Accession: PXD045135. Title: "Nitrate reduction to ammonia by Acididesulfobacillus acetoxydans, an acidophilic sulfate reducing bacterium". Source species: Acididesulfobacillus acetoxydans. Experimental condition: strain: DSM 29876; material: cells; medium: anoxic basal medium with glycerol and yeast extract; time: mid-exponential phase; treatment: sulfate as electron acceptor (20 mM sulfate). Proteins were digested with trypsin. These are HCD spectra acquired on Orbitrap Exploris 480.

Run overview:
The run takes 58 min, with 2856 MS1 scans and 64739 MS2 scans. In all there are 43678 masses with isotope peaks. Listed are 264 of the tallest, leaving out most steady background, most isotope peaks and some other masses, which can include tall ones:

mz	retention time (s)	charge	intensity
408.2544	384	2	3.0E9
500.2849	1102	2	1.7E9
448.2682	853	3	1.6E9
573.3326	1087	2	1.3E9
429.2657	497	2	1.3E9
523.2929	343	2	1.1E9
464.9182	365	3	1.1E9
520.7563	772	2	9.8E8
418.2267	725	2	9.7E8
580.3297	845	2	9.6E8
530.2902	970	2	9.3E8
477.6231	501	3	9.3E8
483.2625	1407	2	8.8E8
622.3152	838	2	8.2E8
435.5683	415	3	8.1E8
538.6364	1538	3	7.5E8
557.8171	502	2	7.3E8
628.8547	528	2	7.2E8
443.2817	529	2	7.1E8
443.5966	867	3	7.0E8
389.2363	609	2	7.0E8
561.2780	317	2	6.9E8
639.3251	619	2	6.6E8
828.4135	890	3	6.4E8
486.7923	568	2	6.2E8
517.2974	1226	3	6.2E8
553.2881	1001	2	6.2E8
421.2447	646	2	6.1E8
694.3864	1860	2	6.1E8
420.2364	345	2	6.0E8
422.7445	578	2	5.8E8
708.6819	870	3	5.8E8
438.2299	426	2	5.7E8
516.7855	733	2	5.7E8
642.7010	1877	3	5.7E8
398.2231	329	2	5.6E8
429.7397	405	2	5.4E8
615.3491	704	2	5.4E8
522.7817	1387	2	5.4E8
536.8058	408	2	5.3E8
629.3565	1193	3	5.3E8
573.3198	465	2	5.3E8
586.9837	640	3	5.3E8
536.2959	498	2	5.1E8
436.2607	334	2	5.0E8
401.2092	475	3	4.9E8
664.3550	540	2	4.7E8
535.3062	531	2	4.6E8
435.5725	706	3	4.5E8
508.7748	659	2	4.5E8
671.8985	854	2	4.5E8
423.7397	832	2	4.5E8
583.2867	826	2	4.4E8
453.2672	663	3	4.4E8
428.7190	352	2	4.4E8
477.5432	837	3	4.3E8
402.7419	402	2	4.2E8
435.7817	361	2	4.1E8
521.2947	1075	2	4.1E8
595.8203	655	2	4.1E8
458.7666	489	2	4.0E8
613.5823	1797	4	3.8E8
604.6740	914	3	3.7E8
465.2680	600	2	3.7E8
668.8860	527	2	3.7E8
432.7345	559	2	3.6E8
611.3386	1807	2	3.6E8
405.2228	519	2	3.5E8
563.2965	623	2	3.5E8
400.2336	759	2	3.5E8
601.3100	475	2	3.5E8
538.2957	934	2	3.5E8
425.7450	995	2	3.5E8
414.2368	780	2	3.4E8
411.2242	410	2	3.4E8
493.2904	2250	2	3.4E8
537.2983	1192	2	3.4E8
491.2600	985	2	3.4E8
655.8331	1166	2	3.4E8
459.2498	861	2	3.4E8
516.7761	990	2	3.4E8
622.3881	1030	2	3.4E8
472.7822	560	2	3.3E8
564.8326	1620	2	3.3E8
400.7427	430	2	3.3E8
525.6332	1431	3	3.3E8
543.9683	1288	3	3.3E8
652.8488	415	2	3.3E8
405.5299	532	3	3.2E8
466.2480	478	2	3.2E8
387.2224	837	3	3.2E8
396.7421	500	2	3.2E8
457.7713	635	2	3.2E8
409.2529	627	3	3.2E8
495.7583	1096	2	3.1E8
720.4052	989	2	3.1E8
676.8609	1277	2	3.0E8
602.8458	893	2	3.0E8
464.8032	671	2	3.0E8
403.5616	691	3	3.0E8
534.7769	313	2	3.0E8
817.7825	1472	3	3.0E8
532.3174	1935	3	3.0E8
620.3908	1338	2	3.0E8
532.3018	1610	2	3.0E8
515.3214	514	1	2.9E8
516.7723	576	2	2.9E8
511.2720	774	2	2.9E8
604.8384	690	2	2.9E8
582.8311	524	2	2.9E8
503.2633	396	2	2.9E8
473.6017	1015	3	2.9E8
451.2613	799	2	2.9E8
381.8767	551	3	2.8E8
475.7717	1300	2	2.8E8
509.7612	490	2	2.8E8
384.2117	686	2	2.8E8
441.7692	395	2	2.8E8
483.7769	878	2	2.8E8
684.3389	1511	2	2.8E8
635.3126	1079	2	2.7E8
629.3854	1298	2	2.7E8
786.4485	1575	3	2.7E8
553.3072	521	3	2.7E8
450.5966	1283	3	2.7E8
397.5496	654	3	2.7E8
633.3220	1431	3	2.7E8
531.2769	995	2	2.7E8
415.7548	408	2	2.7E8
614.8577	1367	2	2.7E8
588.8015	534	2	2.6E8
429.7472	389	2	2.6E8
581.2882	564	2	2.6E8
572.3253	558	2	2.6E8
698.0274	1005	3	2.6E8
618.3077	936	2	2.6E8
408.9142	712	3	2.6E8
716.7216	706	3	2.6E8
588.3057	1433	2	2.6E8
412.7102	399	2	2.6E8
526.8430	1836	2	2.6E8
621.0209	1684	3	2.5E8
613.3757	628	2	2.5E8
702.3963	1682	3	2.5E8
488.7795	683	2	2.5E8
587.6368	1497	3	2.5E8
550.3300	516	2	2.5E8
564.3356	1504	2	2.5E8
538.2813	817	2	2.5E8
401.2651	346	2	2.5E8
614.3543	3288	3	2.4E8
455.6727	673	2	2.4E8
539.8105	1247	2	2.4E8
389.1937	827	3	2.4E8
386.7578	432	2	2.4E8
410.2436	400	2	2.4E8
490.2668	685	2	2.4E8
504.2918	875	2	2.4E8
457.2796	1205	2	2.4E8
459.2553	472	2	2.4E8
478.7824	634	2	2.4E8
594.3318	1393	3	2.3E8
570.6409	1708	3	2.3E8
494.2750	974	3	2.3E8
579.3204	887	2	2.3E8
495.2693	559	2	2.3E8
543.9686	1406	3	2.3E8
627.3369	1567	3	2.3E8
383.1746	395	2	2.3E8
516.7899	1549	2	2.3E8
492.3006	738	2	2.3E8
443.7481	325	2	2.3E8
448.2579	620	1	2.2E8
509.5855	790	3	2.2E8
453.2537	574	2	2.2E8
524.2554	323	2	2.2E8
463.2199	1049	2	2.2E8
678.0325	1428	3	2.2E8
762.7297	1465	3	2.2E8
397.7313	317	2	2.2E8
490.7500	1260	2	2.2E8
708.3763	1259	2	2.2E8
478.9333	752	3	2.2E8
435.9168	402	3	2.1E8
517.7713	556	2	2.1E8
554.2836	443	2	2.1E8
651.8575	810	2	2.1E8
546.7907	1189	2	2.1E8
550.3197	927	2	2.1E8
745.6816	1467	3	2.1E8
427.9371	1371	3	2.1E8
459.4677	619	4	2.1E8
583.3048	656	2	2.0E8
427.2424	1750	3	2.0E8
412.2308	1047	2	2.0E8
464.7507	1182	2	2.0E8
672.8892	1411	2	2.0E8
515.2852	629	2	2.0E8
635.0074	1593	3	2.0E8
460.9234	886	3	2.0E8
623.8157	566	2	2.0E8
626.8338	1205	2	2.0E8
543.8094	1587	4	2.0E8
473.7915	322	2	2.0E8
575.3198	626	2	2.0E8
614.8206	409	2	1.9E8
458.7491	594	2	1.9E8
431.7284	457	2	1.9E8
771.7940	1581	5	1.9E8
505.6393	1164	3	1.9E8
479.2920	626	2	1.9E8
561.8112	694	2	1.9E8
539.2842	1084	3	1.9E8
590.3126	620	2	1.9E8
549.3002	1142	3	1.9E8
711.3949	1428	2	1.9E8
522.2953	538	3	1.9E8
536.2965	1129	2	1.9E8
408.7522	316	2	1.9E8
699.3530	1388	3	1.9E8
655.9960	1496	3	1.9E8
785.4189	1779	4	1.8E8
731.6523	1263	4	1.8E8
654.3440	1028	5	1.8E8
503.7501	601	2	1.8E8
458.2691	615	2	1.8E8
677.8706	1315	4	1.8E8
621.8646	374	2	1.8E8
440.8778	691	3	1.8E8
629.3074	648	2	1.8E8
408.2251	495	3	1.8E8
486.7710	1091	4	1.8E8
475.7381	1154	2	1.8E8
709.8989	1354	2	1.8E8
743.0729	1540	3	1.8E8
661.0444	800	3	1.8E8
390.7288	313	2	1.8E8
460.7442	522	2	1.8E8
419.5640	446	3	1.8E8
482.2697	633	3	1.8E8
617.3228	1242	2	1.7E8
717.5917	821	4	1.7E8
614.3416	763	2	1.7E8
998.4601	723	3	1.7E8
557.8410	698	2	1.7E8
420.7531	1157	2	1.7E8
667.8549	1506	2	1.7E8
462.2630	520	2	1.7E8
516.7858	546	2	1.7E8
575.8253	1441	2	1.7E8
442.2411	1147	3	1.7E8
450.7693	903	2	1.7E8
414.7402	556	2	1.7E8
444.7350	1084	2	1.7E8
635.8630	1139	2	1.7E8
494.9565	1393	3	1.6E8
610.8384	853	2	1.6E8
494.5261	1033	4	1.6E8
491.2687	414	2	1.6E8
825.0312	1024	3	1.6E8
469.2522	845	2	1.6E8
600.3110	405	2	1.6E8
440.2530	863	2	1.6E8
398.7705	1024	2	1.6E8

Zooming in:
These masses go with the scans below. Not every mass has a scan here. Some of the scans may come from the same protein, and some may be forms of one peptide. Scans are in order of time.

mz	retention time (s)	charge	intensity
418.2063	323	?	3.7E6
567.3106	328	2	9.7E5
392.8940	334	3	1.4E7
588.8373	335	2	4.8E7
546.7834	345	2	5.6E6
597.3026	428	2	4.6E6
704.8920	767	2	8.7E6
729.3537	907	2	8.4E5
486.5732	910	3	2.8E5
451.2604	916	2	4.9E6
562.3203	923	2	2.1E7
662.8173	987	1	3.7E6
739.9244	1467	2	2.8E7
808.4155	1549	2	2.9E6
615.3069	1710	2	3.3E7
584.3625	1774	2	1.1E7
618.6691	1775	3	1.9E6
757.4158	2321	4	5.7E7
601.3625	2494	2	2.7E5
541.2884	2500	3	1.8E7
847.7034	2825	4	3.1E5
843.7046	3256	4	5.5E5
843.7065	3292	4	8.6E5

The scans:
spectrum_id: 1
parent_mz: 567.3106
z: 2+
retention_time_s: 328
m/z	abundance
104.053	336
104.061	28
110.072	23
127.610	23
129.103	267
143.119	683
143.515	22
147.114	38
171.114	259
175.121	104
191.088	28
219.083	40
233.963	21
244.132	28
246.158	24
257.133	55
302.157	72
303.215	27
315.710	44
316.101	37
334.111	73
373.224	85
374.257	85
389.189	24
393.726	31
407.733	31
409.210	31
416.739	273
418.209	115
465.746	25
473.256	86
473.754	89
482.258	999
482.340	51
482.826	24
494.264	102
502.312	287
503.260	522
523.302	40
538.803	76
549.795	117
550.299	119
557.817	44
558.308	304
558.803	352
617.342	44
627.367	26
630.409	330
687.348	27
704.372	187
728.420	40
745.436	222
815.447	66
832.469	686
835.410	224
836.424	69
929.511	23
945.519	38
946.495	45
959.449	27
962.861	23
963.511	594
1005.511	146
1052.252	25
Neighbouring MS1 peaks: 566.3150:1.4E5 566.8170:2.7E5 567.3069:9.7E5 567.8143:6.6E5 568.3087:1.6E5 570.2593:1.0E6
Proposed sequence: GIMSDKQARK
Confidence: 99%
Alternatives: none
Source protein: Small ribosomal subunit protein uS8 (rpsH, A0A8S0Y202)
Explained peaks: 482.258 -> y8 2+; 832.469 -> y7; 143.119 -> a2; 963.511 -> y8; 558.803 -> parent-NH3 2+; 104.053 -> Imm-M; 630.409 -> y5; 558.308 -> parent-H2O 2+; 502.312 -> y4; 416.739 -> y7 2+; 129.103 -> y1-H2O; 171.114 -> b2; 745.436 -> y6; 494.264 -> b9 2+; 473.754 -> y8-NH3 2+; 473.256 -> y8-H2O 2+; 373.224 -> y6 2+; 374.257 -> y3; 538.803 -> y9 2+; 334.111 -> internal MSD; 302.157 -> b3; 815.447 -> y7-NH3; 946.495 -> y8-NH3; 315.710 -> y5 2+; 219.083 -> internal MS; 728.420 -> y6-NH3; 945.519 -> y8-H2O; 147.114 -> y1; 316.101 -> internal MSD-H2O; 407.733 -> y7-H2O 2+; 191.088 -> internal MS-CO; 244.132 -> internal DK; 303.215 -> y2; 389.189 -> b4

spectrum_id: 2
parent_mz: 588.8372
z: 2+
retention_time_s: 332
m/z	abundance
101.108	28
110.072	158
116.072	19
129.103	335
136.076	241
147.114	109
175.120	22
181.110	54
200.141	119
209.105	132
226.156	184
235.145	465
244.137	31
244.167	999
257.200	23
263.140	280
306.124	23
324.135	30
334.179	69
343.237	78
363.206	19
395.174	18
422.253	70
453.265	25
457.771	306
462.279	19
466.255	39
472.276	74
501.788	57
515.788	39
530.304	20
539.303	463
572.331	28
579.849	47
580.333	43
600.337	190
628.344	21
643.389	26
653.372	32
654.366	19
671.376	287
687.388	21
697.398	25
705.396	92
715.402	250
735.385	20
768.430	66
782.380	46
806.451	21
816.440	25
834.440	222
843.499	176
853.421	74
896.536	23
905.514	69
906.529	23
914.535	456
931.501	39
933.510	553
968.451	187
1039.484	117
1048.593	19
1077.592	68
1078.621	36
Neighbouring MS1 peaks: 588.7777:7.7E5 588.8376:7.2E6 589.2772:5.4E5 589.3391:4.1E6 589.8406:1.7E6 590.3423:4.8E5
Proposed sequence: VYAKKDEVPK
Confidence: 99%
Alternatives: none
Source protein: Small ribosomal subunit protein uS8 (rpsH, A0A8S0Y202)
Explained peaks: 244.167 -> y2; 933.510 -> b8; 235.145 -> a2; 539.303 -> y9 2+; 914.535 -> y8; 129.103 -> y1-H2O; 457.771 -> y8 2+; 263.140 -> b2; 715.402 -> y6; 136.076 -> Imm-Y; 834.440 -> b7; 226.156 -> y2-H2O; 843.499 -> y7; 200.141 -> internal AK; 147.114 -> y1; 705.396 -> b6; 343.237 -> y3; 472.276 -> y4; 422.253 -> y7 2+; 905.514 -> a8; 334.179 -> b3; 1077.592 -> y9; 515.788 -> b9 2+; 101.108 -> Imm-K; 697.398 -> y6-H2O; 257.200 -> internal KK; 687.388 -> b6-H2O; 530.304 -> y9-H2O 2+; 363.206 -> internal YAK
Looks chimeric with: HADAGYTSAQR (2+), giving 175.120 -> y1; 209.105 -> b2; 324.135 -> b3; 782.380 -> y7; 853.421 -> y8; 968.451 -> y9; 1039.484 -> y10

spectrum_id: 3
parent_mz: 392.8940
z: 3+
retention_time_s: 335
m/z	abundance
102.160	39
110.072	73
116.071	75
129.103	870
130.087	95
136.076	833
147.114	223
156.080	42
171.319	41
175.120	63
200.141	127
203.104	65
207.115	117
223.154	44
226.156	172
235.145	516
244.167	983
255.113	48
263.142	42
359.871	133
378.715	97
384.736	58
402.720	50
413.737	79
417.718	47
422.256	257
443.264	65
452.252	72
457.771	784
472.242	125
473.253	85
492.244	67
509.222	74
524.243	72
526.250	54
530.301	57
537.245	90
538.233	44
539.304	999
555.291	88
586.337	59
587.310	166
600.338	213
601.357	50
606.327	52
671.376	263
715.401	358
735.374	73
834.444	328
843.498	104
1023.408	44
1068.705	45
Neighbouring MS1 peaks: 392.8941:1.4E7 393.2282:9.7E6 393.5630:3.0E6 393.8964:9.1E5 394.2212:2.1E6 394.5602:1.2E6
The same neutral mass as scan 2, in a different charge state and at about the same time. The peaks in common include that scan's b7, y1, y2, y6, y7, y7 2+, y8 2+ and y9 2+.
Proposed sequence: VYAKKDEVPK
Confidence: 99%
Alternatives: none
Source protein: Small ribosomal subunit protein uS8 (rpsH, A0A8S0Y202)
Explained peaks: 539.304 -> y9 2+; 244.167 -> y2; 129.103 -> y1-H2O; 136.076 -> Imm-Y; 457.771 -> y8 2+; 235.145 -> a2; 715.401 -> y6; 834.444 -> b7; 422.256 -> y7 2+; 147.114 -> y1; 226.156 -> y2-H2O; 587.310 -> y5; 359.871 -> y9 3+; 200.141 -> internal AK; 472.242 -> internal KDEV; 843.498 -> y7; 130.087 -> y1-NH3; 413.737 -> y7-NH3 2+; 443.264 -> internal AKKD; 530.301 -> y9-H2O 2+; 417.718 -> b7 2+; 263.142 -> b2

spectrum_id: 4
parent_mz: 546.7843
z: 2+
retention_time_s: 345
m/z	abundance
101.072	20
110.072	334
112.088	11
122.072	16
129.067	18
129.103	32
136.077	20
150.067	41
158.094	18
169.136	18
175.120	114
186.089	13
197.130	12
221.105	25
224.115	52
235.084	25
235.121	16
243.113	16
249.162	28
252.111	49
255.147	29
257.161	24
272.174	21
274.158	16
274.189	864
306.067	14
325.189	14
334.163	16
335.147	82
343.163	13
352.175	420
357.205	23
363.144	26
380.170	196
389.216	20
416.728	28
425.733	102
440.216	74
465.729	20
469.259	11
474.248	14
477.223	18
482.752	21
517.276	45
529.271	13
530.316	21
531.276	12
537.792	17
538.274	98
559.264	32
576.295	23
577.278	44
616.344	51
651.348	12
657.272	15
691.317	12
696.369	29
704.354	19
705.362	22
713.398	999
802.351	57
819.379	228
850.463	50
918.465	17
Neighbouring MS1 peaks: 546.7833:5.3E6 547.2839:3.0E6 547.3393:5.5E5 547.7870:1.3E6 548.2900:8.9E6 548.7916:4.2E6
Proposed sequence: GANHPVQDVR
Confidence: 99%
Alternatives: none
Source protein: Carbamoyl phosphate synthase small chain (carA, A0A8S0Y056)
Explained peaks: 713.398 -> y6; 274.189 -> y2; 352.175 -> a4; 110.072 -> Imm-H; 819.379 -> b8; 380.170 -> b4; 175.120 -> y1; 425.733 -> y7 2+; 538.274 -> parent-NH3 2+; 440.216 -> internal PVQD; 802.351 -> b8-NH3; 224.115 -> internal NH-CO; 616.344 -> y5; 850.463 -> y7; 252.111 -> internal NH; 517.276 -> y4; 559.264 -> b6-NH3; 696.369 -> y6-NH3; 416.728 -> y7-H2O 2+; 363.144 -> b4-NH3; 257.161 -> y2-NH3; 576.295 -> b6; 357.205 -> y6 2+; 482.752 -> y8 2+; 389.216 -> y3; 101.072 -> a2; 704.354 -> b7; 129.067 -> b2; 158.094 -> y1-NH3; 477.223 -> b5; 169.136 -> internal PV-CO; 243.113 -> b3; 235.121 -> internal HP; 325.189 -> internal PVQ; 343.163 -> internal VQD; 186.089 -> internal AN; 197.130 -> internal PV; 112.088 -> Imm-R-NH3

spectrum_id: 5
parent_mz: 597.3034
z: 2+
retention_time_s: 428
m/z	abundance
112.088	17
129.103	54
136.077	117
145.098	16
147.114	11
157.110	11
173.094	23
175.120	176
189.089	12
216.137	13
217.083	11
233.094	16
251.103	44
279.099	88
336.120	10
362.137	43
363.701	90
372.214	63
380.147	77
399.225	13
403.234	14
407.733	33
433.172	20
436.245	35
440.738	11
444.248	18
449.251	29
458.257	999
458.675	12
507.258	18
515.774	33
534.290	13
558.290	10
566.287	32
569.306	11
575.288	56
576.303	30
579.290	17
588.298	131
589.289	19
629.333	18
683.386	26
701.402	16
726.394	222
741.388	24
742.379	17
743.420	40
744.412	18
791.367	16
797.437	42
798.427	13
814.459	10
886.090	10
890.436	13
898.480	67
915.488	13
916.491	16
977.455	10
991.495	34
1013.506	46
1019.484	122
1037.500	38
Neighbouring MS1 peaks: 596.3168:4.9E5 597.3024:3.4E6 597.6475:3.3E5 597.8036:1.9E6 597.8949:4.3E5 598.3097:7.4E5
Proposed sequence: YDTAPSRVER
Confidence: 99%
Alternatives: none
Source protein: Stage 0 sporulation protein A homolog (DEACI_1839, A0A8S0XBF9)
Explained peaks: 458.257 -> y8 2+; 726.394 -> y6-NH3; 175.120 -> y1; 588.298 -> parent-H2O 2+; 1019.484 -> b9; 136.077 -> Imm-Y; 363.701 -> y6-NH3 2+; 279.099 -> b2; 380.147 -> b3; 898.480 -> y8-NH3; 372.214 -> y6 2+; 1013.506 -> y9-NH3; 251.103 -> a2; 362.137 -> b3-H2O; 797.437 -> y7-NH3; 743.420 -> y6; 991.495 -> a9; 407.733 -> y7 2+; 515.774 -> y9 2+; 449.251 -> y8-H2O 2+; 173.094 -> internal TA; 433.172 -> b4-H2O; 507.258 -> y9-NH3 2+; 112.088 -> Imm-R-NH3; 145.098 -> internal TA-CO; 791.367 -> b7; 403.234 -> y3; 890.436 -> b8; 189.089 -> internal DT-CO; 569.306 -> internal PSRVE; 217.083 -> internal DT; 157.110 -> y1-H2O; 814.459 -> y7

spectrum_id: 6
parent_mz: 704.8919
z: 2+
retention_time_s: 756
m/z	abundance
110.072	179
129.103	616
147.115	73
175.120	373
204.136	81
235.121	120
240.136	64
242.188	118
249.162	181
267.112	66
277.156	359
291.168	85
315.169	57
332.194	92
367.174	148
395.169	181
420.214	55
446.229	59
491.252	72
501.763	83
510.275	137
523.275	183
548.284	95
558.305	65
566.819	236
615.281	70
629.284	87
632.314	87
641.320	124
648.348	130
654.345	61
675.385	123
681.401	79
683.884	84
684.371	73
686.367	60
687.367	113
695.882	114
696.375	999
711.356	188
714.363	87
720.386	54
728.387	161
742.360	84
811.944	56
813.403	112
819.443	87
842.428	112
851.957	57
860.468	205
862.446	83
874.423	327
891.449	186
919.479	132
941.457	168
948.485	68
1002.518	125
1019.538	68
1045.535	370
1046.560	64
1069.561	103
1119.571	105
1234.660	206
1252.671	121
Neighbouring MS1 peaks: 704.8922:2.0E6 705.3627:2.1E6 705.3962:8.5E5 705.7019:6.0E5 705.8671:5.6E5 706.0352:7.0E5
Proposed sequence: LYLKYGPNRER
Confidence: 99%
Alternatives: none
Source protein: Small ribosomal subunit protein uS8 (rpsH, A0A8S0Y202)
Explained peaks: 696.375 -> parent-NH3 2+; 175.120 -> y1; 277.156 -> b2; 874.423 -> y7-NH3; 566.819 -> y9 2+; 1234.660 -> b10; 711.356 -> y6-NH3; 891.449 -> y7; 249.162 -> a2; 728.387 -> y6; 510.275 -> y8 2+; 648.348 -> y10 2+; 1002.518 -> y8-NH3; 242.188 -> internal LK; 695.882 -> parent-H2O 2+; 332.194 -> b5-H2O 2+; 501.763 -> y8-NH3 2+; 681.401 -> b5; 1019.538 -> y8; 558.305 -> y9-NH3 2+; 654.345 -> y5-NH3; 446.229 -> y7 2+

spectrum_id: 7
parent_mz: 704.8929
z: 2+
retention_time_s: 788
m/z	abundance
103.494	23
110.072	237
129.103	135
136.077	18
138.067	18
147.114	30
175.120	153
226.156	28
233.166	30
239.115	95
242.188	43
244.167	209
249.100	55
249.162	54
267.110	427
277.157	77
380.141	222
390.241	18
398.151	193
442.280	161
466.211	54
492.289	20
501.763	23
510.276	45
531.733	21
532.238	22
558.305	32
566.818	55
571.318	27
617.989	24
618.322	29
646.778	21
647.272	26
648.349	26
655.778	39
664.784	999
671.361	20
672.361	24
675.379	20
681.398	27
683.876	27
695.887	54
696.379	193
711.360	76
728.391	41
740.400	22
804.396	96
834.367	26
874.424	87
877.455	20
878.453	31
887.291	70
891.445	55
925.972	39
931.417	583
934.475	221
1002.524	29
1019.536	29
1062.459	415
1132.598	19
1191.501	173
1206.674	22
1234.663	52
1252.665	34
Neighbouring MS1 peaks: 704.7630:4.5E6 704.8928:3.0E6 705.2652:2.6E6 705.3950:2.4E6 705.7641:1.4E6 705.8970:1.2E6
The same precursor as scan 6. The peaks in common include scan 6's b5, b10, y1, y7, y8, y8 2+, y9 2+ and y10 2+.
Proposed sequence: LYLKYGPNRER
Confidence: 99%
Alternatives: none
Source protein: Small ribosomal subunit protein uS8 (rpsH, A0A8S0Y202)
Explained peaks: 696.379 -> parent-NH3 2+; 175.120 -> y1; 874.424 -> y7-NH3; 277.157 -> b2; 711.360 -> y6-NH3; 566.818 -> y9 2+; 891.445 -> y7; 695.887 -> parent-H2O 2+; 249.162 -> a2; 1234.663 -> b10; 510.276 -> y8 2+; 558.305 -> y9-NH3 2+; 1019.536 -> y8; 1002.524 -> y8-NH3; 681.398 -> b5; 648.349 -> y10 2+; 501.763 -> y8-NH3 2+; 1206.674 -> a10; 671.361 -> y5; 136.077 -> Imm-Y; 390.241 -> b3

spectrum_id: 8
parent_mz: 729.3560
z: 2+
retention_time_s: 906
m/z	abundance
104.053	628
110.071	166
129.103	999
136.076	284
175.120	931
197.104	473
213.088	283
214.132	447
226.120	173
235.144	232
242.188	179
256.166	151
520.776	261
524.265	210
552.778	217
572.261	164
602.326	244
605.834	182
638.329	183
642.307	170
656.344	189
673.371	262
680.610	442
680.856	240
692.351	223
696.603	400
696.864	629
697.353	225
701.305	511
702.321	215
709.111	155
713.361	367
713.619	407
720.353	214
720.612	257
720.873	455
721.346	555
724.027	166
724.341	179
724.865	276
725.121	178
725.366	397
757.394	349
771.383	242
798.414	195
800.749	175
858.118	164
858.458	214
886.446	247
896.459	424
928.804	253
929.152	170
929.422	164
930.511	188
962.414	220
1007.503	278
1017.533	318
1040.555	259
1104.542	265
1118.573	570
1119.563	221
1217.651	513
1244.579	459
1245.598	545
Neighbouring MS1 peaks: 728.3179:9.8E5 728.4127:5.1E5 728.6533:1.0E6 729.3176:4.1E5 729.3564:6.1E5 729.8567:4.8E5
Proposed sequence: GRPFALDEHMER
Confidence: 90%
Alternatives: none
Source protein: D-alanine aminotransferase (DEACI_1381, A0A8S0VWN3)
Explained peaks: 175.120 -> y1; 104.053 -> Imm-M; 701.305 -> y5; 197.104 -> b2-NH3; 1244.579 -> y10; 214.132 -> b2; 757.394 -> b7; 886.446 -> b8; 720.353 -> parent-H2O 2+; 642.307 -> b11 2+; 110.071 -> Imm-H; 929.422 -> y7; 572.261 -> y4
Looks chimeric with: IKVTSSIQGEQIR (2+), giving 242.188 -> b2; 602.326 -> y5; 930.511 -> y8; 1017.533 -> y9; 1217.651 -> y11

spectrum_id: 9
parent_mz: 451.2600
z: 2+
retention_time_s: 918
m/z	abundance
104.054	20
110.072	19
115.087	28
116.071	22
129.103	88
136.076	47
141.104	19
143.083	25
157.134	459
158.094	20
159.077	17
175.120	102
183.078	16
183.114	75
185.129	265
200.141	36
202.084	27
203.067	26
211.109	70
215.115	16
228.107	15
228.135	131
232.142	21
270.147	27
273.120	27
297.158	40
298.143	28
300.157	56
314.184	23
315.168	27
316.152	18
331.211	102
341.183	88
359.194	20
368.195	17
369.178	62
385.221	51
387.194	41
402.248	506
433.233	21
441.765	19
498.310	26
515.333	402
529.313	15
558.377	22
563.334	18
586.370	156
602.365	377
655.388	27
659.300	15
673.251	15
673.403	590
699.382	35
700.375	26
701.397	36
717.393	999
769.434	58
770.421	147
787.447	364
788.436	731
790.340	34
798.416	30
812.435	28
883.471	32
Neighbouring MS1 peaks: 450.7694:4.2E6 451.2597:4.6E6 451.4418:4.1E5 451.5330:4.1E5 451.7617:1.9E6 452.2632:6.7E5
Proposed sequence: LADSLAGVR
Confidence: 98%
Alternatives: none
Source protein: D-alanine aminotransferase (DEACI_1381, A0A8S0VWN3)
Explained peaks: 717.393 -> y7; 788.436 -> y8; 402.248 -> y4; 157.134 -> a2; 515.333 -> y5; 602.365 -> y6; 185.129 -> b2; 770.421 -> y8-H2O; 175.120 -> y1; 331.211 -> y3; 369.178 -> b4-H2O; 300.157 -> b3; 385.221 -> y4-NH3; 387.194 -> b4; 699.382 -> y7-H2O; 298.143 -> internal DSL-H2O; 203.067 -> internal DS; 498.310 -> y5-NH3; 314.184 -> y3-NH3; 158.094 -> y1-NH3; 359.194 -> a4; 316.152 -> internal DSL
Looks chimeric with: INSALGLRG (2+), giving 228.135 -> b2; 232.142 -> y2; 315.168 -> b3; 586.370 -> y6; 673.403 -> y7; 787.447 -> y8

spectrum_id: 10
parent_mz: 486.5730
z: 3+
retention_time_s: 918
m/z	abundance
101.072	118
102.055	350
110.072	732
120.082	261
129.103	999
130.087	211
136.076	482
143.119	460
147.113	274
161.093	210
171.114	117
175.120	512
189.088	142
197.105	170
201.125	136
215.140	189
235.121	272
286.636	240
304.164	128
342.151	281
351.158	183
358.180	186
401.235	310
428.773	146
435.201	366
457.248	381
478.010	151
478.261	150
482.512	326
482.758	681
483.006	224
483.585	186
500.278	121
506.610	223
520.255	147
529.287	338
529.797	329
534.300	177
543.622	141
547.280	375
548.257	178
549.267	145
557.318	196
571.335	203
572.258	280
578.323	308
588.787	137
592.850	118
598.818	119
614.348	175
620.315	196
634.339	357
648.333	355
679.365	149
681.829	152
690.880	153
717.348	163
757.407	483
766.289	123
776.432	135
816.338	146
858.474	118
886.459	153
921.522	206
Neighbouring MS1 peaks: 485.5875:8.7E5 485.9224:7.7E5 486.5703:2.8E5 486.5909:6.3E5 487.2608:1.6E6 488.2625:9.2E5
Same neutral mass as scan 8, at another charge and at about the same time. Recurring here: scan 8's b7, b8, y1 and y4.
Proposed sequence: GRPFALDEHMER
Confidence: 99%
Alternatives: none
Source protein: D-alanine aminotransferase (DEACI_1381, A0A8S0VWN3)
Explained peaks: 110.072 -> Imm-H; 175.120 -> y1; 757.407 -> b7; 435.201 -> y3; 102.055 -> Imm-E; 529.287 -> b5; 401.235 -> internal RPF; 342.151 -> y5-H2O 2+; 572.258 -> y4; 120.082 -> Imm-F; 286.636 -> y4 2+; 351.158 -> y5 2+; 197.105 -> b2-NH3; 886.459 -> b8; 816.338 -> y6; 304.164 -> y2

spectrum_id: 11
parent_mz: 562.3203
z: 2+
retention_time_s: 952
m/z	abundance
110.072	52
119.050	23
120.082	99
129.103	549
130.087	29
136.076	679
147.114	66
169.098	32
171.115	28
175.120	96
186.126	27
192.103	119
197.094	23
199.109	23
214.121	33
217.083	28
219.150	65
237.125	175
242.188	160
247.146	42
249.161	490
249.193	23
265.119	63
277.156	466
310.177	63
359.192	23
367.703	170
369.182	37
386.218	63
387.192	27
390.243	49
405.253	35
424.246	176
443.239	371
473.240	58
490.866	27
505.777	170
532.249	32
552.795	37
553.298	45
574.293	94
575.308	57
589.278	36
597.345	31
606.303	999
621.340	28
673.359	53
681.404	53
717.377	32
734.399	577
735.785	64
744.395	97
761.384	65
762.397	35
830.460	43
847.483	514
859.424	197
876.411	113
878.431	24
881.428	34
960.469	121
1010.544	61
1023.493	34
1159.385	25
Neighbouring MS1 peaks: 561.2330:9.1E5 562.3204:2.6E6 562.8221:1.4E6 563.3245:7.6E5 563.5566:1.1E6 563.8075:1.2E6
Compared with scan 6, the neutral mass is about 285.14 Da lighter. Shared peaks include that scan's b2, b5 and y1. Shifted by that mass, divided by the ion's charge: scan 6's y6 to 443.239 (y4 here), y7 to 606.303 (y5 here), y8 to 734.399 (y6 here), y8 2+ to 367.703 (y6 2+ here), y9 2+ to 424.246 (y7 2+ here).
Proposed sequence: LYLKYGPNR
Confidence: 99%
Alternatives: none
Source protein: Small ribosomal subunit protein uS8 (rpsH, A0A8S0Y202)
Explained peaks: 606.303 -> y5; 136.076 -> Imm-Y; 734.399 -> y6; 847.483 -> y7; 249.161 -> a2; 277.156 -> b2; 443.239 -> y4; 424.246 -> y7 2+; 367.703 -> y6 2+; 505.777 -> y8 2+; 242.188 -> internal LK; 175.120 -> y1; 386.218 -> y3; 1010.544 -> y8; 681.404 -> b5; 390.243 -> b3; 830.460 -> y7-NH3; 589.278 -> y5-NH3; 405.253 -> internal YLK; 717.377 -> y6-NH3; 359.192 -> y6-NH3 2+
Looks chimeric with: YTDAVTYYK (2+), giving 147.114 -> y1; 265.119 -> b2; 310.177 -> y2; 473.240 -> y3; 574.293 -> y4; 673.359 -> y5; 744.395 -> y6; 859.424 -> y7; 960.469 -> y8

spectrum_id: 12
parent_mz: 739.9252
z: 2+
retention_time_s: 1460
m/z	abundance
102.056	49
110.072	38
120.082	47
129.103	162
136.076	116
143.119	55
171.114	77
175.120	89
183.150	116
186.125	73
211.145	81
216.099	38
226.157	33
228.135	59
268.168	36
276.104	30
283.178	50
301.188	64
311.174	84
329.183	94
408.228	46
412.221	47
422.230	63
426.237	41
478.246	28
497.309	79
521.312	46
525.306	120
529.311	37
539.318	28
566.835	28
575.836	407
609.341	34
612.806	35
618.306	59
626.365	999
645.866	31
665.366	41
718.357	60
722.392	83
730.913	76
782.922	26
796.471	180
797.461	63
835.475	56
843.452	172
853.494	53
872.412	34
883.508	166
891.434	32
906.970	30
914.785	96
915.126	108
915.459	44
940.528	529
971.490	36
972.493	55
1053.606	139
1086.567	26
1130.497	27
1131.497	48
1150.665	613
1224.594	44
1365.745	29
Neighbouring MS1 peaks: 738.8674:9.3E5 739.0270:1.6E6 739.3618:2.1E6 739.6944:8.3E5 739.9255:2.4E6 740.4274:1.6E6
Proposed sequence: IGGTPLGSGIPGPVTR
Confidence: 99%
Alternatives: none
Source protein: D-alanine aminotransferase (DEACI_1381, A0A8S0VWN3)
Explained peaks: 626.365 -> y6; 1150.665 -> y12; 940.528 -> y10; 575.836 -> y12 2+; 796.471 -> y8; 883.508 -> y9; 1053.606 -> y11; 525.306 -> internal PLGSGI; 183.150 -> internal PL-CO; 329.183 -> b4; 175.120 -> y1; 311.174 -> b4-H2O; 722.392 -> b9-H2O; 211.145 -> internal PL; 171.114 -> b2; 730.913 -> parent-H2O 2+; 301.188 -> a4; 228.135 -> b3; 835.475 -> b10-H2O; 143.119 -> a2; 412.221 -> internal PLGSG; 521.312 -> b6-H2O; 408.228 -> b5-H2O; 426.237 -> b5; 665.366 -> b8-H2O; 216.099 -> internal GGT; 529.311 -> y5; 268.168 -> internal PLG; 609.341 -> y6-NH3; 645.866 -> y14-H2O 2+; 1365.745 -> y15; 539.318 -> b6; 566.835 -> y12-H2O 2+

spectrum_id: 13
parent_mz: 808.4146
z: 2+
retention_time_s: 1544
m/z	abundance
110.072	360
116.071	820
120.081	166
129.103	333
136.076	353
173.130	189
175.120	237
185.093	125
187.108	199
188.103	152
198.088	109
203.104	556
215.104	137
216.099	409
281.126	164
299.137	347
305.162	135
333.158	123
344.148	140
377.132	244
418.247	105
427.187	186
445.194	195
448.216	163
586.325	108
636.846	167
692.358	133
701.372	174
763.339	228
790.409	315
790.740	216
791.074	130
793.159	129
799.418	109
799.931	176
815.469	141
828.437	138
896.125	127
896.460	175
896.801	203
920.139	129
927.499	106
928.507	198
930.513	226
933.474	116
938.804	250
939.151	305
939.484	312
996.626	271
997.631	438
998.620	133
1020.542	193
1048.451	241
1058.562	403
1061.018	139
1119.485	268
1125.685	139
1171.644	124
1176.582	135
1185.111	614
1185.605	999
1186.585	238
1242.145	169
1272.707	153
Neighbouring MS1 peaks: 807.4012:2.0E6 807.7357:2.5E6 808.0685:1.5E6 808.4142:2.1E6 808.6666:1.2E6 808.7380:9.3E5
Proposed sequence: DVETIQDDKQGVIR
Confidence: 90%
Alternatives: none
Source protein: Small ribosomal subunit protein uS8 (rpsH, A0A8S0Y202)
Explained peaks: 1058.562 -> y9; 175.120 -> y1; 930.513 -> y8; 187.108 -> a2; 445.194 -> b4; 427.187 -> b4-H2O; 701.372 -> y12 2+; 636.846 -> y11 2+; 1272.707 -> y11; 815.469 -> y7; 344.148 -> b3; 215.104 -> b2; 692.358 -> y12-H2O 2+; 1171.644 -> y10; 799.418 -> parent-H2O 2+; 586.325 -> y10 2+

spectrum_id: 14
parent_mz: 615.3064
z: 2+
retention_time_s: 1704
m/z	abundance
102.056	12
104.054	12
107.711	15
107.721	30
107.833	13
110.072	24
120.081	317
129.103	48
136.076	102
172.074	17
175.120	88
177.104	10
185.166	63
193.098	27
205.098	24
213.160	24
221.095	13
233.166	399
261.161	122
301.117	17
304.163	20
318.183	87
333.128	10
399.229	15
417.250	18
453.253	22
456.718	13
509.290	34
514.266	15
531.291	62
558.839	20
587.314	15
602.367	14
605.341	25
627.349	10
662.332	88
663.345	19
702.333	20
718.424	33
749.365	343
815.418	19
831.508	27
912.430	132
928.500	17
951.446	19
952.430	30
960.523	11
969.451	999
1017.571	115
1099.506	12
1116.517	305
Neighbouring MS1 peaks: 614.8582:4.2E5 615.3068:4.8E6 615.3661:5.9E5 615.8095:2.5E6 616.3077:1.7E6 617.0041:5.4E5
Proposed sequence: IFGYSMNIER
Confidence: 99%
Alternatives: none
Source protein: Stage 0 sporulation protein A homolog (DEACI_1839, A0A8S0XBF9)
Explained peaks: 969.451 -> y8; 233.166 -> a2; 749.365 -> y6; 120.081 -> Imm-F; 1116.517 -> y9; 912.430 -> y7; 261.161 -> b2; 136.076 -> Imm-Y; 175.120 -> y1; 662.332 -> y5; 318.183 -> b3; 531.291 -> y4; 952.430 -> y8-NH3; 193.098 -> internal GY-CO; 205.098 -> internal FG; 304.163 -> y2; 951.446 -> y8-H2O; 417.250 -> y3; 514.266 -> y4-NH3; 456.718 -> y7 2+; 221.095 -> internal GY; 104.054 -> Imm-M; 102.056 -> Imm-E; 177.104 -> internal FG-CO

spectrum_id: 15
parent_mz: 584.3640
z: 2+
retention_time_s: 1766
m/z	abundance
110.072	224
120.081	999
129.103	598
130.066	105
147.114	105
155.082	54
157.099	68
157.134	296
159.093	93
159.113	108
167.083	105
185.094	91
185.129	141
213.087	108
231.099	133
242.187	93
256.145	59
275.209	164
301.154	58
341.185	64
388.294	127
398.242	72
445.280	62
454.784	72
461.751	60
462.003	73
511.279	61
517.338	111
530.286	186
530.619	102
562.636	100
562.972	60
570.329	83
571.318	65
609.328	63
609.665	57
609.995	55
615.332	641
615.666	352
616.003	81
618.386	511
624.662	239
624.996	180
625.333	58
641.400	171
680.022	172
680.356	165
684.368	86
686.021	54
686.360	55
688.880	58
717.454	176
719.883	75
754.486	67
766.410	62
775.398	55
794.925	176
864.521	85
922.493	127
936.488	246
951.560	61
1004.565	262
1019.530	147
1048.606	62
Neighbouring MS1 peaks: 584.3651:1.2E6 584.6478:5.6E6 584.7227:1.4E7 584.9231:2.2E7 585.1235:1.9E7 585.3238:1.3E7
Proposed sequence: SVNLLPNVLAK
Confidence: 90%
Alternatives: none
Source protein: D-alanine aminotransferase (DEACI_1381, A0A8S0VWN3)
Explained peaks: 129.103 -> y1-H2O; 1004.565 -> b10-NH3; 641.400 -> y6; 159.113 -> a2; 147.114 -> y1; 754.486 -> y7; 301.154 -> b3

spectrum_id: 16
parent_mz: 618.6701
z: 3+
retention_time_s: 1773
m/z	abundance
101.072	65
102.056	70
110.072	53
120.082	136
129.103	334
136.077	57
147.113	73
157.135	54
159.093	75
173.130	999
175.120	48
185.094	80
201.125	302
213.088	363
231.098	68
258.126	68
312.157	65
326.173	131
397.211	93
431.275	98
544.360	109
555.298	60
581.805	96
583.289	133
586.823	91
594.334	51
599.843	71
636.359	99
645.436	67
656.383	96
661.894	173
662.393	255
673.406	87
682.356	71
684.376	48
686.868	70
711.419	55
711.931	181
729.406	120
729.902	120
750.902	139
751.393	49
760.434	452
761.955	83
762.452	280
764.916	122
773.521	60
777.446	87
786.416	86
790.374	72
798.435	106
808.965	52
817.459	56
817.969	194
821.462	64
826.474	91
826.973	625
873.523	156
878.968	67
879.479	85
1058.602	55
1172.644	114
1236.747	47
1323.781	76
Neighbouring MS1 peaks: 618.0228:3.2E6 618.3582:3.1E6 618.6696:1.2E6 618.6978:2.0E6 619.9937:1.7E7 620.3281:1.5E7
Proposed sequence: PDIAWVNGQISEIGRAK
Confidence: 99%
Alternatives: none
Source protein: D-alanine aminotransferase (DEACI_1381, A0A8S0VWN3)
Explained peaks: 760.434 -> y7; 213.088 -> b2; 129.103 -> y1-H2O; 201.125 -> y2-NH3; 873.523 -> y8; 583.289 -> b5; 326.173 -> b3; 764.916 -> y14 2+; 729.902 -> y13 2+ M+1; 729.406 -> y13 2+; 1172.644 -> y11; 544.360 -> y5; 636.359 -> y12 2+; 431.275 -> y4; 656.383 -> y6-NH3; 397.211 -> b4; 586.823 -> y11 2+; 673.406 -> y6; 185.094 -> a2; 159.093 -> Imm-W; 147.113 -> y1; 682.356 -> b6; 102.056 -> Imm-E; 878.968 -> y16 2+; 101.072 -> Imm-Q; 821.462 -> y15 2+; 555.298 -> a5; 1058.602 -> y10

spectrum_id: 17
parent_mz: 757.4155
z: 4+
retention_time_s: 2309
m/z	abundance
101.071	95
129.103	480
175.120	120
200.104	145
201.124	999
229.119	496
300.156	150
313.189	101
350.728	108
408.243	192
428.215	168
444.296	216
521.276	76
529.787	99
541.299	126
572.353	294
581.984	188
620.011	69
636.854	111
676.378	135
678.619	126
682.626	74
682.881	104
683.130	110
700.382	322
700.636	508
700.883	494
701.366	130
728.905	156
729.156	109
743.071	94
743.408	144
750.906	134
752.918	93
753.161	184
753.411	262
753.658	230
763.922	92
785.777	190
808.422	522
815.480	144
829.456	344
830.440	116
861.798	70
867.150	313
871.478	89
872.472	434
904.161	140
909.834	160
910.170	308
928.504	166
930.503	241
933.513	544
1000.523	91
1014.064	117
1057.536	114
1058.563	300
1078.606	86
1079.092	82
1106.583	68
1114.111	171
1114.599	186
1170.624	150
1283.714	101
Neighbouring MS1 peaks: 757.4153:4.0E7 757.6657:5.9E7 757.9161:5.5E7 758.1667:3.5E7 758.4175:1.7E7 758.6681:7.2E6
Compared with scan 13, this peptide measures about 1410.82 Da heavier. Recurring here: scan 13's y1, y7, y8, y9, y11 2+ and y12 2+.
Proposed sequence: DIAQLMKAEGLIKDVETIQDDKQGVIR
Confidence: 99%
Alternatives: none
Source protein: Small ribosomal subunit protein uS8 (rpsH, A0A8S0Y202)
Explained peaks: 201.124 -> a2; 933.513 -> y25 3+; 808.422 -> y14 2+; 700.636 -> y25 4+ M+1; 229.119 -> b2; 700.883 -> y25 4+ M+2; 872.472 -> y15 2+; 829.456 -> y22 3+; 700.382 -> y25 4+; 867.150 -> y23 3+; 910.170 -> y24 3+ M+1; 1058.563 -> y9; 572.353 -> y5; 753.411 -> parent-NH3 4+ M+1; 930.503 -> y8; 753.658 -> parent-NH3 4+ M+2; 444.296 -> y4; 408.243 -> y7 2+; 785.777 -> y21 3+; 581.984 -> y15 3+; 753.161 -> parent-NH3 4+; 1114.111 -> y20 2+; 428.215 -> b4; 928.504 -> b17 2+; 909.834 -> y24 3+; 300.156 -> b3; 1170.624 -> b11; 200.104 -> internal AQ; 743.408 -> y20 3+ M+1; 815.480 -> y7; 676.378 -> y18 3+; 750.906 -> y13 2+; 701.366 -> y12 2+; 541.299 -> b5; 175.120 -> y1; 1014.064 -> y18 2+; 1057.536 -> b10; 636.854 -> y11 2+; 683.130 -> y24 4+ M+2; 350.728 -> y6 2+; 682.881 -> y24 4+ M+1; 1283.714 -> b12; 313.189 -> internal IAQ; 529.787 -> y9 2+; 101.071 -> Imm-Q; 743.071 -> y20 3+; 752.918 -> parent-H2O 4+; 763.922 -> b14 2+; 1000.523 -> b9; 871.478 -> b8; 521.276 -> y9-NH3 2+; 682.626 -> y24 4+; 861.798 -> b23 3+; 1106.583 -> b20 2+

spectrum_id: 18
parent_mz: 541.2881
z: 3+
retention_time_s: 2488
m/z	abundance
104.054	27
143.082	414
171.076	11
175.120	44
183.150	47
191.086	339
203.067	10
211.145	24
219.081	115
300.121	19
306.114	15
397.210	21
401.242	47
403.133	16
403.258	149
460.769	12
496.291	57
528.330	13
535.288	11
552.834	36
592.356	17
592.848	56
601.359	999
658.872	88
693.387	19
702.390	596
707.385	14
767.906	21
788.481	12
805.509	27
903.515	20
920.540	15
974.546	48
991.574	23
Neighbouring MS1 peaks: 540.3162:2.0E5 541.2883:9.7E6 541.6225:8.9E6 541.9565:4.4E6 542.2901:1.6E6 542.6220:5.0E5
Proposed sequence: SMSDPIADFLTRIR
Confidence: 99%
Alternatives: none
Source protein: Small ribosomal subunit protein uS8 (rpsH, A0A8S0Y202)
Explained peaks: 601.359 -> y10 2+; 702.390 -> y12 2+; 191.086 -> a2; 403.258 -> y6 2+; 219.081 -> b2; 658.872 -> y11 2+; 496.291 -> y8 2+; 592.848 -> y10-NH3 2+; 974.546 -> y8-NH3; 183.150 -> internal PI-CO; 175.120 -> y1; 552.834 -> y9 2+; 104.054 -> Imm-M; 805.509 -> y6; 211.145 -> internal PI; 991.574 -> y8; 397.210 -> internal DPIA; 767.906 -> y13 2+; 903.515 -> y7-NH3; 693.387 -> y12-H2O 2+; 300.121 -> internal SDP; 592.356 -> y10-H2O 2+; 403.133 -> b4-H2O; 306.114 -> b3; 920.540 -> y7; 528.330 -> y4-NH3; 788.481 -> y6-NH3; 460.769 -> y7 2+; 535.288 -> parent-H2O 3+; 203.067 -> internal SD

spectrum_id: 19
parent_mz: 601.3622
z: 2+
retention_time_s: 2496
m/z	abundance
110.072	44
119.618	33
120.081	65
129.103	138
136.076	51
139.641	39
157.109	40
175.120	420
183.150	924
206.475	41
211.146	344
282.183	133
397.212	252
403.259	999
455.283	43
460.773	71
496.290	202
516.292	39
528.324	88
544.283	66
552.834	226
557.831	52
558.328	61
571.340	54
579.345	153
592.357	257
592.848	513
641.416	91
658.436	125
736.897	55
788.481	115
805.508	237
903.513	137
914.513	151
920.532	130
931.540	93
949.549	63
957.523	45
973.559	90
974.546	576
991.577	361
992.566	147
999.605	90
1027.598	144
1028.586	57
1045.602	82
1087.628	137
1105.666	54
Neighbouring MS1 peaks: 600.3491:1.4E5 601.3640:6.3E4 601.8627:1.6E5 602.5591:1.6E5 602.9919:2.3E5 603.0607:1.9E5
Against scan 18, this peptide measures about 420.13 Da lighter. The peaks in common include that scan's y1, y6, y6 2+, y7, y7 2+, y8, y8 2+ and y9 2+.
Proposed sequence: PIADFLTRIR
Confidence: 99%
Alternatives: none
Source protein: Small ribosomal subunit protein uS8 (rpsH, A0A8S0Y202)
Explained peaks: 403.259 -> y6 2+; 183.150 -> a2; 974.546 -> y8-NH3; 592.848 -> parent-NH3 2+; 175.120 -> y1; 991.577 -> y8; 211.146 -> b2; 592.357 -> parent-H2O 2+; 397.212 -> b4; 805.508 -> y6; 552.834 -> y9 2+; 496.290 -> y8 2+; 914.513 -> b8; 1027.598 -> b9; 1087.628 -> y9-NH3; 903.513 -> y7-NH3; 282.183 -> b3; 920.532 -> y7; 658.436 -> y5; 788.481 -> y6-NH3; 641.416 -> y5-NH3; 999.605 -> a9; 973.559 -> y8-H2O; 528.324 -> y4-NH3; 460.773 -> y7 2+; 544.283 -> b5; 120.081 -> Imm-F; 157.109 -> y1-H2O

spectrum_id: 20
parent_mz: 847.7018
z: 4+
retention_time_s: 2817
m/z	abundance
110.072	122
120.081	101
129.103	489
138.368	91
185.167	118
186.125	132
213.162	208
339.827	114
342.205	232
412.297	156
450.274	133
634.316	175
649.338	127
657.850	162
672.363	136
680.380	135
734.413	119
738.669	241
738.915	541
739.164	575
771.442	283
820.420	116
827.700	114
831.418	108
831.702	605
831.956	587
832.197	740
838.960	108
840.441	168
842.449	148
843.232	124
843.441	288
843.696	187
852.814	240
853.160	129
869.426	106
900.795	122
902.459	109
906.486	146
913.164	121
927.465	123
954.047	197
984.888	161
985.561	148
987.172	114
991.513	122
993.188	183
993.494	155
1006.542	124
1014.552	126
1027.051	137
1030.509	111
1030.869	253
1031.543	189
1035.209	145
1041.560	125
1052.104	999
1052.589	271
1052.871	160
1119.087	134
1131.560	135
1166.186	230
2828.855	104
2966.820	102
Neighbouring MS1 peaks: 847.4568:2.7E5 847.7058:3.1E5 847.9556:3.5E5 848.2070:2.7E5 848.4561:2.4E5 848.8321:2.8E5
Proposed sequence: SM[+15.9949]SDPIADFLTRIRNAGLVYHDKVEIPASR
Confidence: 60%
Alternatives: none
Source protein: Small ribosomal subunit protein uS8 (rpsH, A0A8S0Y202), if the peptide is right
Explained peaks: 831.702 -> parent-CH4SO 4+; 831.956 -> parent-CH4SO 4+ M+1; 843.441 -> parent-NH3 4+; 771.442 -> y7; 843.696 -> parent-NH3 4+ M+1; 657.850 -> y11 2+; 672.363 -> y6; 1119.087 -> b20 2+; 450.274 -> y8 2+; 649.338 -> y11-NH3 2+; 1014.552 -> y9; 110.072 -> Imm-H; 120.081 -> Imm-F

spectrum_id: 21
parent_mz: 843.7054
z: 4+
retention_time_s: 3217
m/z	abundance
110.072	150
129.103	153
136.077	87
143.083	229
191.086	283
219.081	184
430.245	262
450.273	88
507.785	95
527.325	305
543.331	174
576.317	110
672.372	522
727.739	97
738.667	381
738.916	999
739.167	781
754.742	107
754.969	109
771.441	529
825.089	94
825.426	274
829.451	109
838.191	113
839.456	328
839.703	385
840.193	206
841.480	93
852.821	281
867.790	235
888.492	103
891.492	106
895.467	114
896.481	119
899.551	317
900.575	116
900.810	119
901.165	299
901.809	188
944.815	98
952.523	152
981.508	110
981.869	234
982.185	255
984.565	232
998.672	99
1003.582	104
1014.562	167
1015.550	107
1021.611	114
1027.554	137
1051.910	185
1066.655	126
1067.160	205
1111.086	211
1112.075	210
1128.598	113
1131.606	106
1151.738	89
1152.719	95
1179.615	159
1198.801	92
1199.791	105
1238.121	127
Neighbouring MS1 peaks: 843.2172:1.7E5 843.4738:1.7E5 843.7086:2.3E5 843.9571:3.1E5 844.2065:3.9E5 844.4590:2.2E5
Proposed sequence: SMSDPIADFLTRIRNAGLVYHDKVEIPASR
Confidence: 90%
Alternatives: none
Source protein: Small ribosomal subunit protein uS8 (rpsH, A0A8S0Y202)
Explained peaks: 771.441 -> y7; 672.372 -> y6; 191.086 -> a2; 430.245 -> y4; 867.790 -> b23 3+; 984.565 -> y26 3+; 1111.086 -> b20 2+; 1051.910 -> y28 3+; 219.081 -> b2; 543.331 -> y5; 1014.562 -> y9; 1179.615 -> b21 2+; 110.072 -> Imm-H; 900.810 -> b24 3+; 576.317 -> y10 2+; 507.785 -> y9 2+; 825.089 -> b22 3+; 450.273 -> y8 2+; 136.077 -> Imm-Y

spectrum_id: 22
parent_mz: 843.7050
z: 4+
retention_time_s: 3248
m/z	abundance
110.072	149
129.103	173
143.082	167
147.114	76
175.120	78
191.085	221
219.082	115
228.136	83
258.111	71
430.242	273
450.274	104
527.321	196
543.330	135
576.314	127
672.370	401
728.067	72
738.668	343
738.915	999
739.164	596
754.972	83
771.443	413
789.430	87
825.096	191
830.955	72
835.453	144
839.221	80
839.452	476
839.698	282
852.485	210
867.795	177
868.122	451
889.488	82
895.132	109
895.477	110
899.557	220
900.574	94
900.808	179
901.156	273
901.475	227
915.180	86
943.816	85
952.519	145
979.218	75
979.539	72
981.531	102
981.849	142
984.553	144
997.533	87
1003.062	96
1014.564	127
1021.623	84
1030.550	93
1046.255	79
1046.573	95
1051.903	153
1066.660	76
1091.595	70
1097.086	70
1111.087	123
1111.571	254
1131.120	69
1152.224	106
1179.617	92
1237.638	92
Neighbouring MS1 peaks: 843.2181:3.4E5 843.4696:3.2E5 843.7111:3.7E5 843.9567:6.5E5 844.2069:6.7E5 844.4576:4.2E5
Same precursor as scan 21. Recurring here: scan 21's y5, y6, y7, y8 2+, y9, y10 2+, y26 3+ and y28 3+.
Proposed sequence: SMSDPIADFLTRIRNAGLVYHDKVEIPASR
Confidence: 90%
Alternatives: none
Source protein: Small ribosomal subunit protein uS8 (rpsH, A0A8S0Y202)
Explained peaks: 839.452 -> parent-NH3 4+; 771.443 -> y7; 672.370 -> y6; 839.698 -> parent-NH3 4+ M+1; 430.242 -> y4; 191.085 -> a2; 852.485 -> y22 3+; 825.096 -> b22 3+; 900.808 -> b24 3+; 867.795 -> b23 3+; 1051.903 -> y28 3+; 110.072 -> Imm-H; 984.553 -> y26 3+; 543.330 -> y5; 1014.564 -> y9; 576.314 -> y10 2+; 1111.087 -> b20 2+; 219.082 -> b2; 450.274 -> y8 2+; 981.531 -> b26 3+; 1179.617 -> b21 2+; 997.533 -> y9-NH3; 943.816 -> b25 3+; 175.120 -> y1

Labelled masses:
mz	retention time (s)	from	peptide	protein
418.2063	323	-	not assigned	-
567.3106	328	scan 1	GIMSDKQARK	rpsH
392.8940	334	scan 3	VYAKKDEVPK	rpsH
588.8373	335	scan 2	VYAKKDEVPK	rpsH
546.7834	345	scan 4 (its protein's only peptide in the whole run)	GANHPVQDVR	carA (rests on one peptide)
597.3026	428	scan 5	YDTAPSRVER	Stage 0 sporulation protein A homolog (A0A8S0XBF9)
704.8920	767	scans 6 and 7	LYLKYGPNRER	rpsH
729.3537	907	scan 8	GRPFALDEHMER	D-alanine aminotransferase (A0A8S0VWN3)
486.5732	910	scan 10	GRPFALDEHMER	D-alanine aminotransferase (A0A8S0VWN3)
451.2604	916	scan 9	LADSLAGVR	D-alanine aminotransferase (A0A8S0VWN3)
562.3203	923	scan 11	LYLKYGPNR	rpsH
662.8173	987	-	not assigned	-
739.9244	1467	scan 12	IGGTPLGSGIPGPVTR	D-alanine aminotransferase (A0A8S0VWN3)
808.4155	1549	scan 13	DVETIQDDKQGVIR	rpsH
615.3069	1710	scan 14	IFGYSMNIER	Stage 0 sporulation protein A homolog (A0A8S0XBF9)
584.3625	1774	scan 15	SVNLLPNVLAK	D-alanine aminotransferase (A0A8S0VWN3)
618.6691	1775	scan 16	PDIAWVNGQISEIGRAK	D-alanine aminotransferase (A0A8S0VWN3)
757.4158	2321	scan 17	DIAQLMKAEGLIKDVETIQDDKQGVIR	rpsH
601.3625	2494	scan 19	PIADFLTRIR	rpsH
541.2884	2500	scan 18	SMSDPIADFLTRIR	rpsH
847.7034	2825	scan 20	SM[+15.9949]SDPIADFLTRIRNAGLVYHDKVEIPASR (uncertain)	rpsH, if the peptide is right
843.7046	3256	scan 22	SMSDPIADFLTRIRNAGLVYHDKVEIPASR	rpsH
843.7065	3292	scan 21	SMSDPIADFLTRIRNAGLVYHDKVEIPASR	rpsH

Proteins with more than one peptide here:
- Scans 1, 2, 3, 6, 7, 11, 13, 17, 18, 19, 21 and 22: 9 peptides of Small ribosomal subunit protein uS8 (rpsH, A0A8S0Y202). These scans cover residues 2-31, 35-72, 87-96 and 111-120 of its 132 residues. Scan 20 may belong here too.
- Scans 5 and 14: 2 peptides of Stage 0 sporulation protein A homolog (DEACI_1839, A0A8S0XBF9). These scans cover residues 202-211 and 232-241 of its 264 residues.
- Scans 8, 9, 10, 12, 15 and 16: 5 peptides of D-alanine aminotransferase (DEACI_1381, A0A8S0VWN3). These scans cover residues 2-18, 41-61, 148-158 and 254-269 of its 283 residues.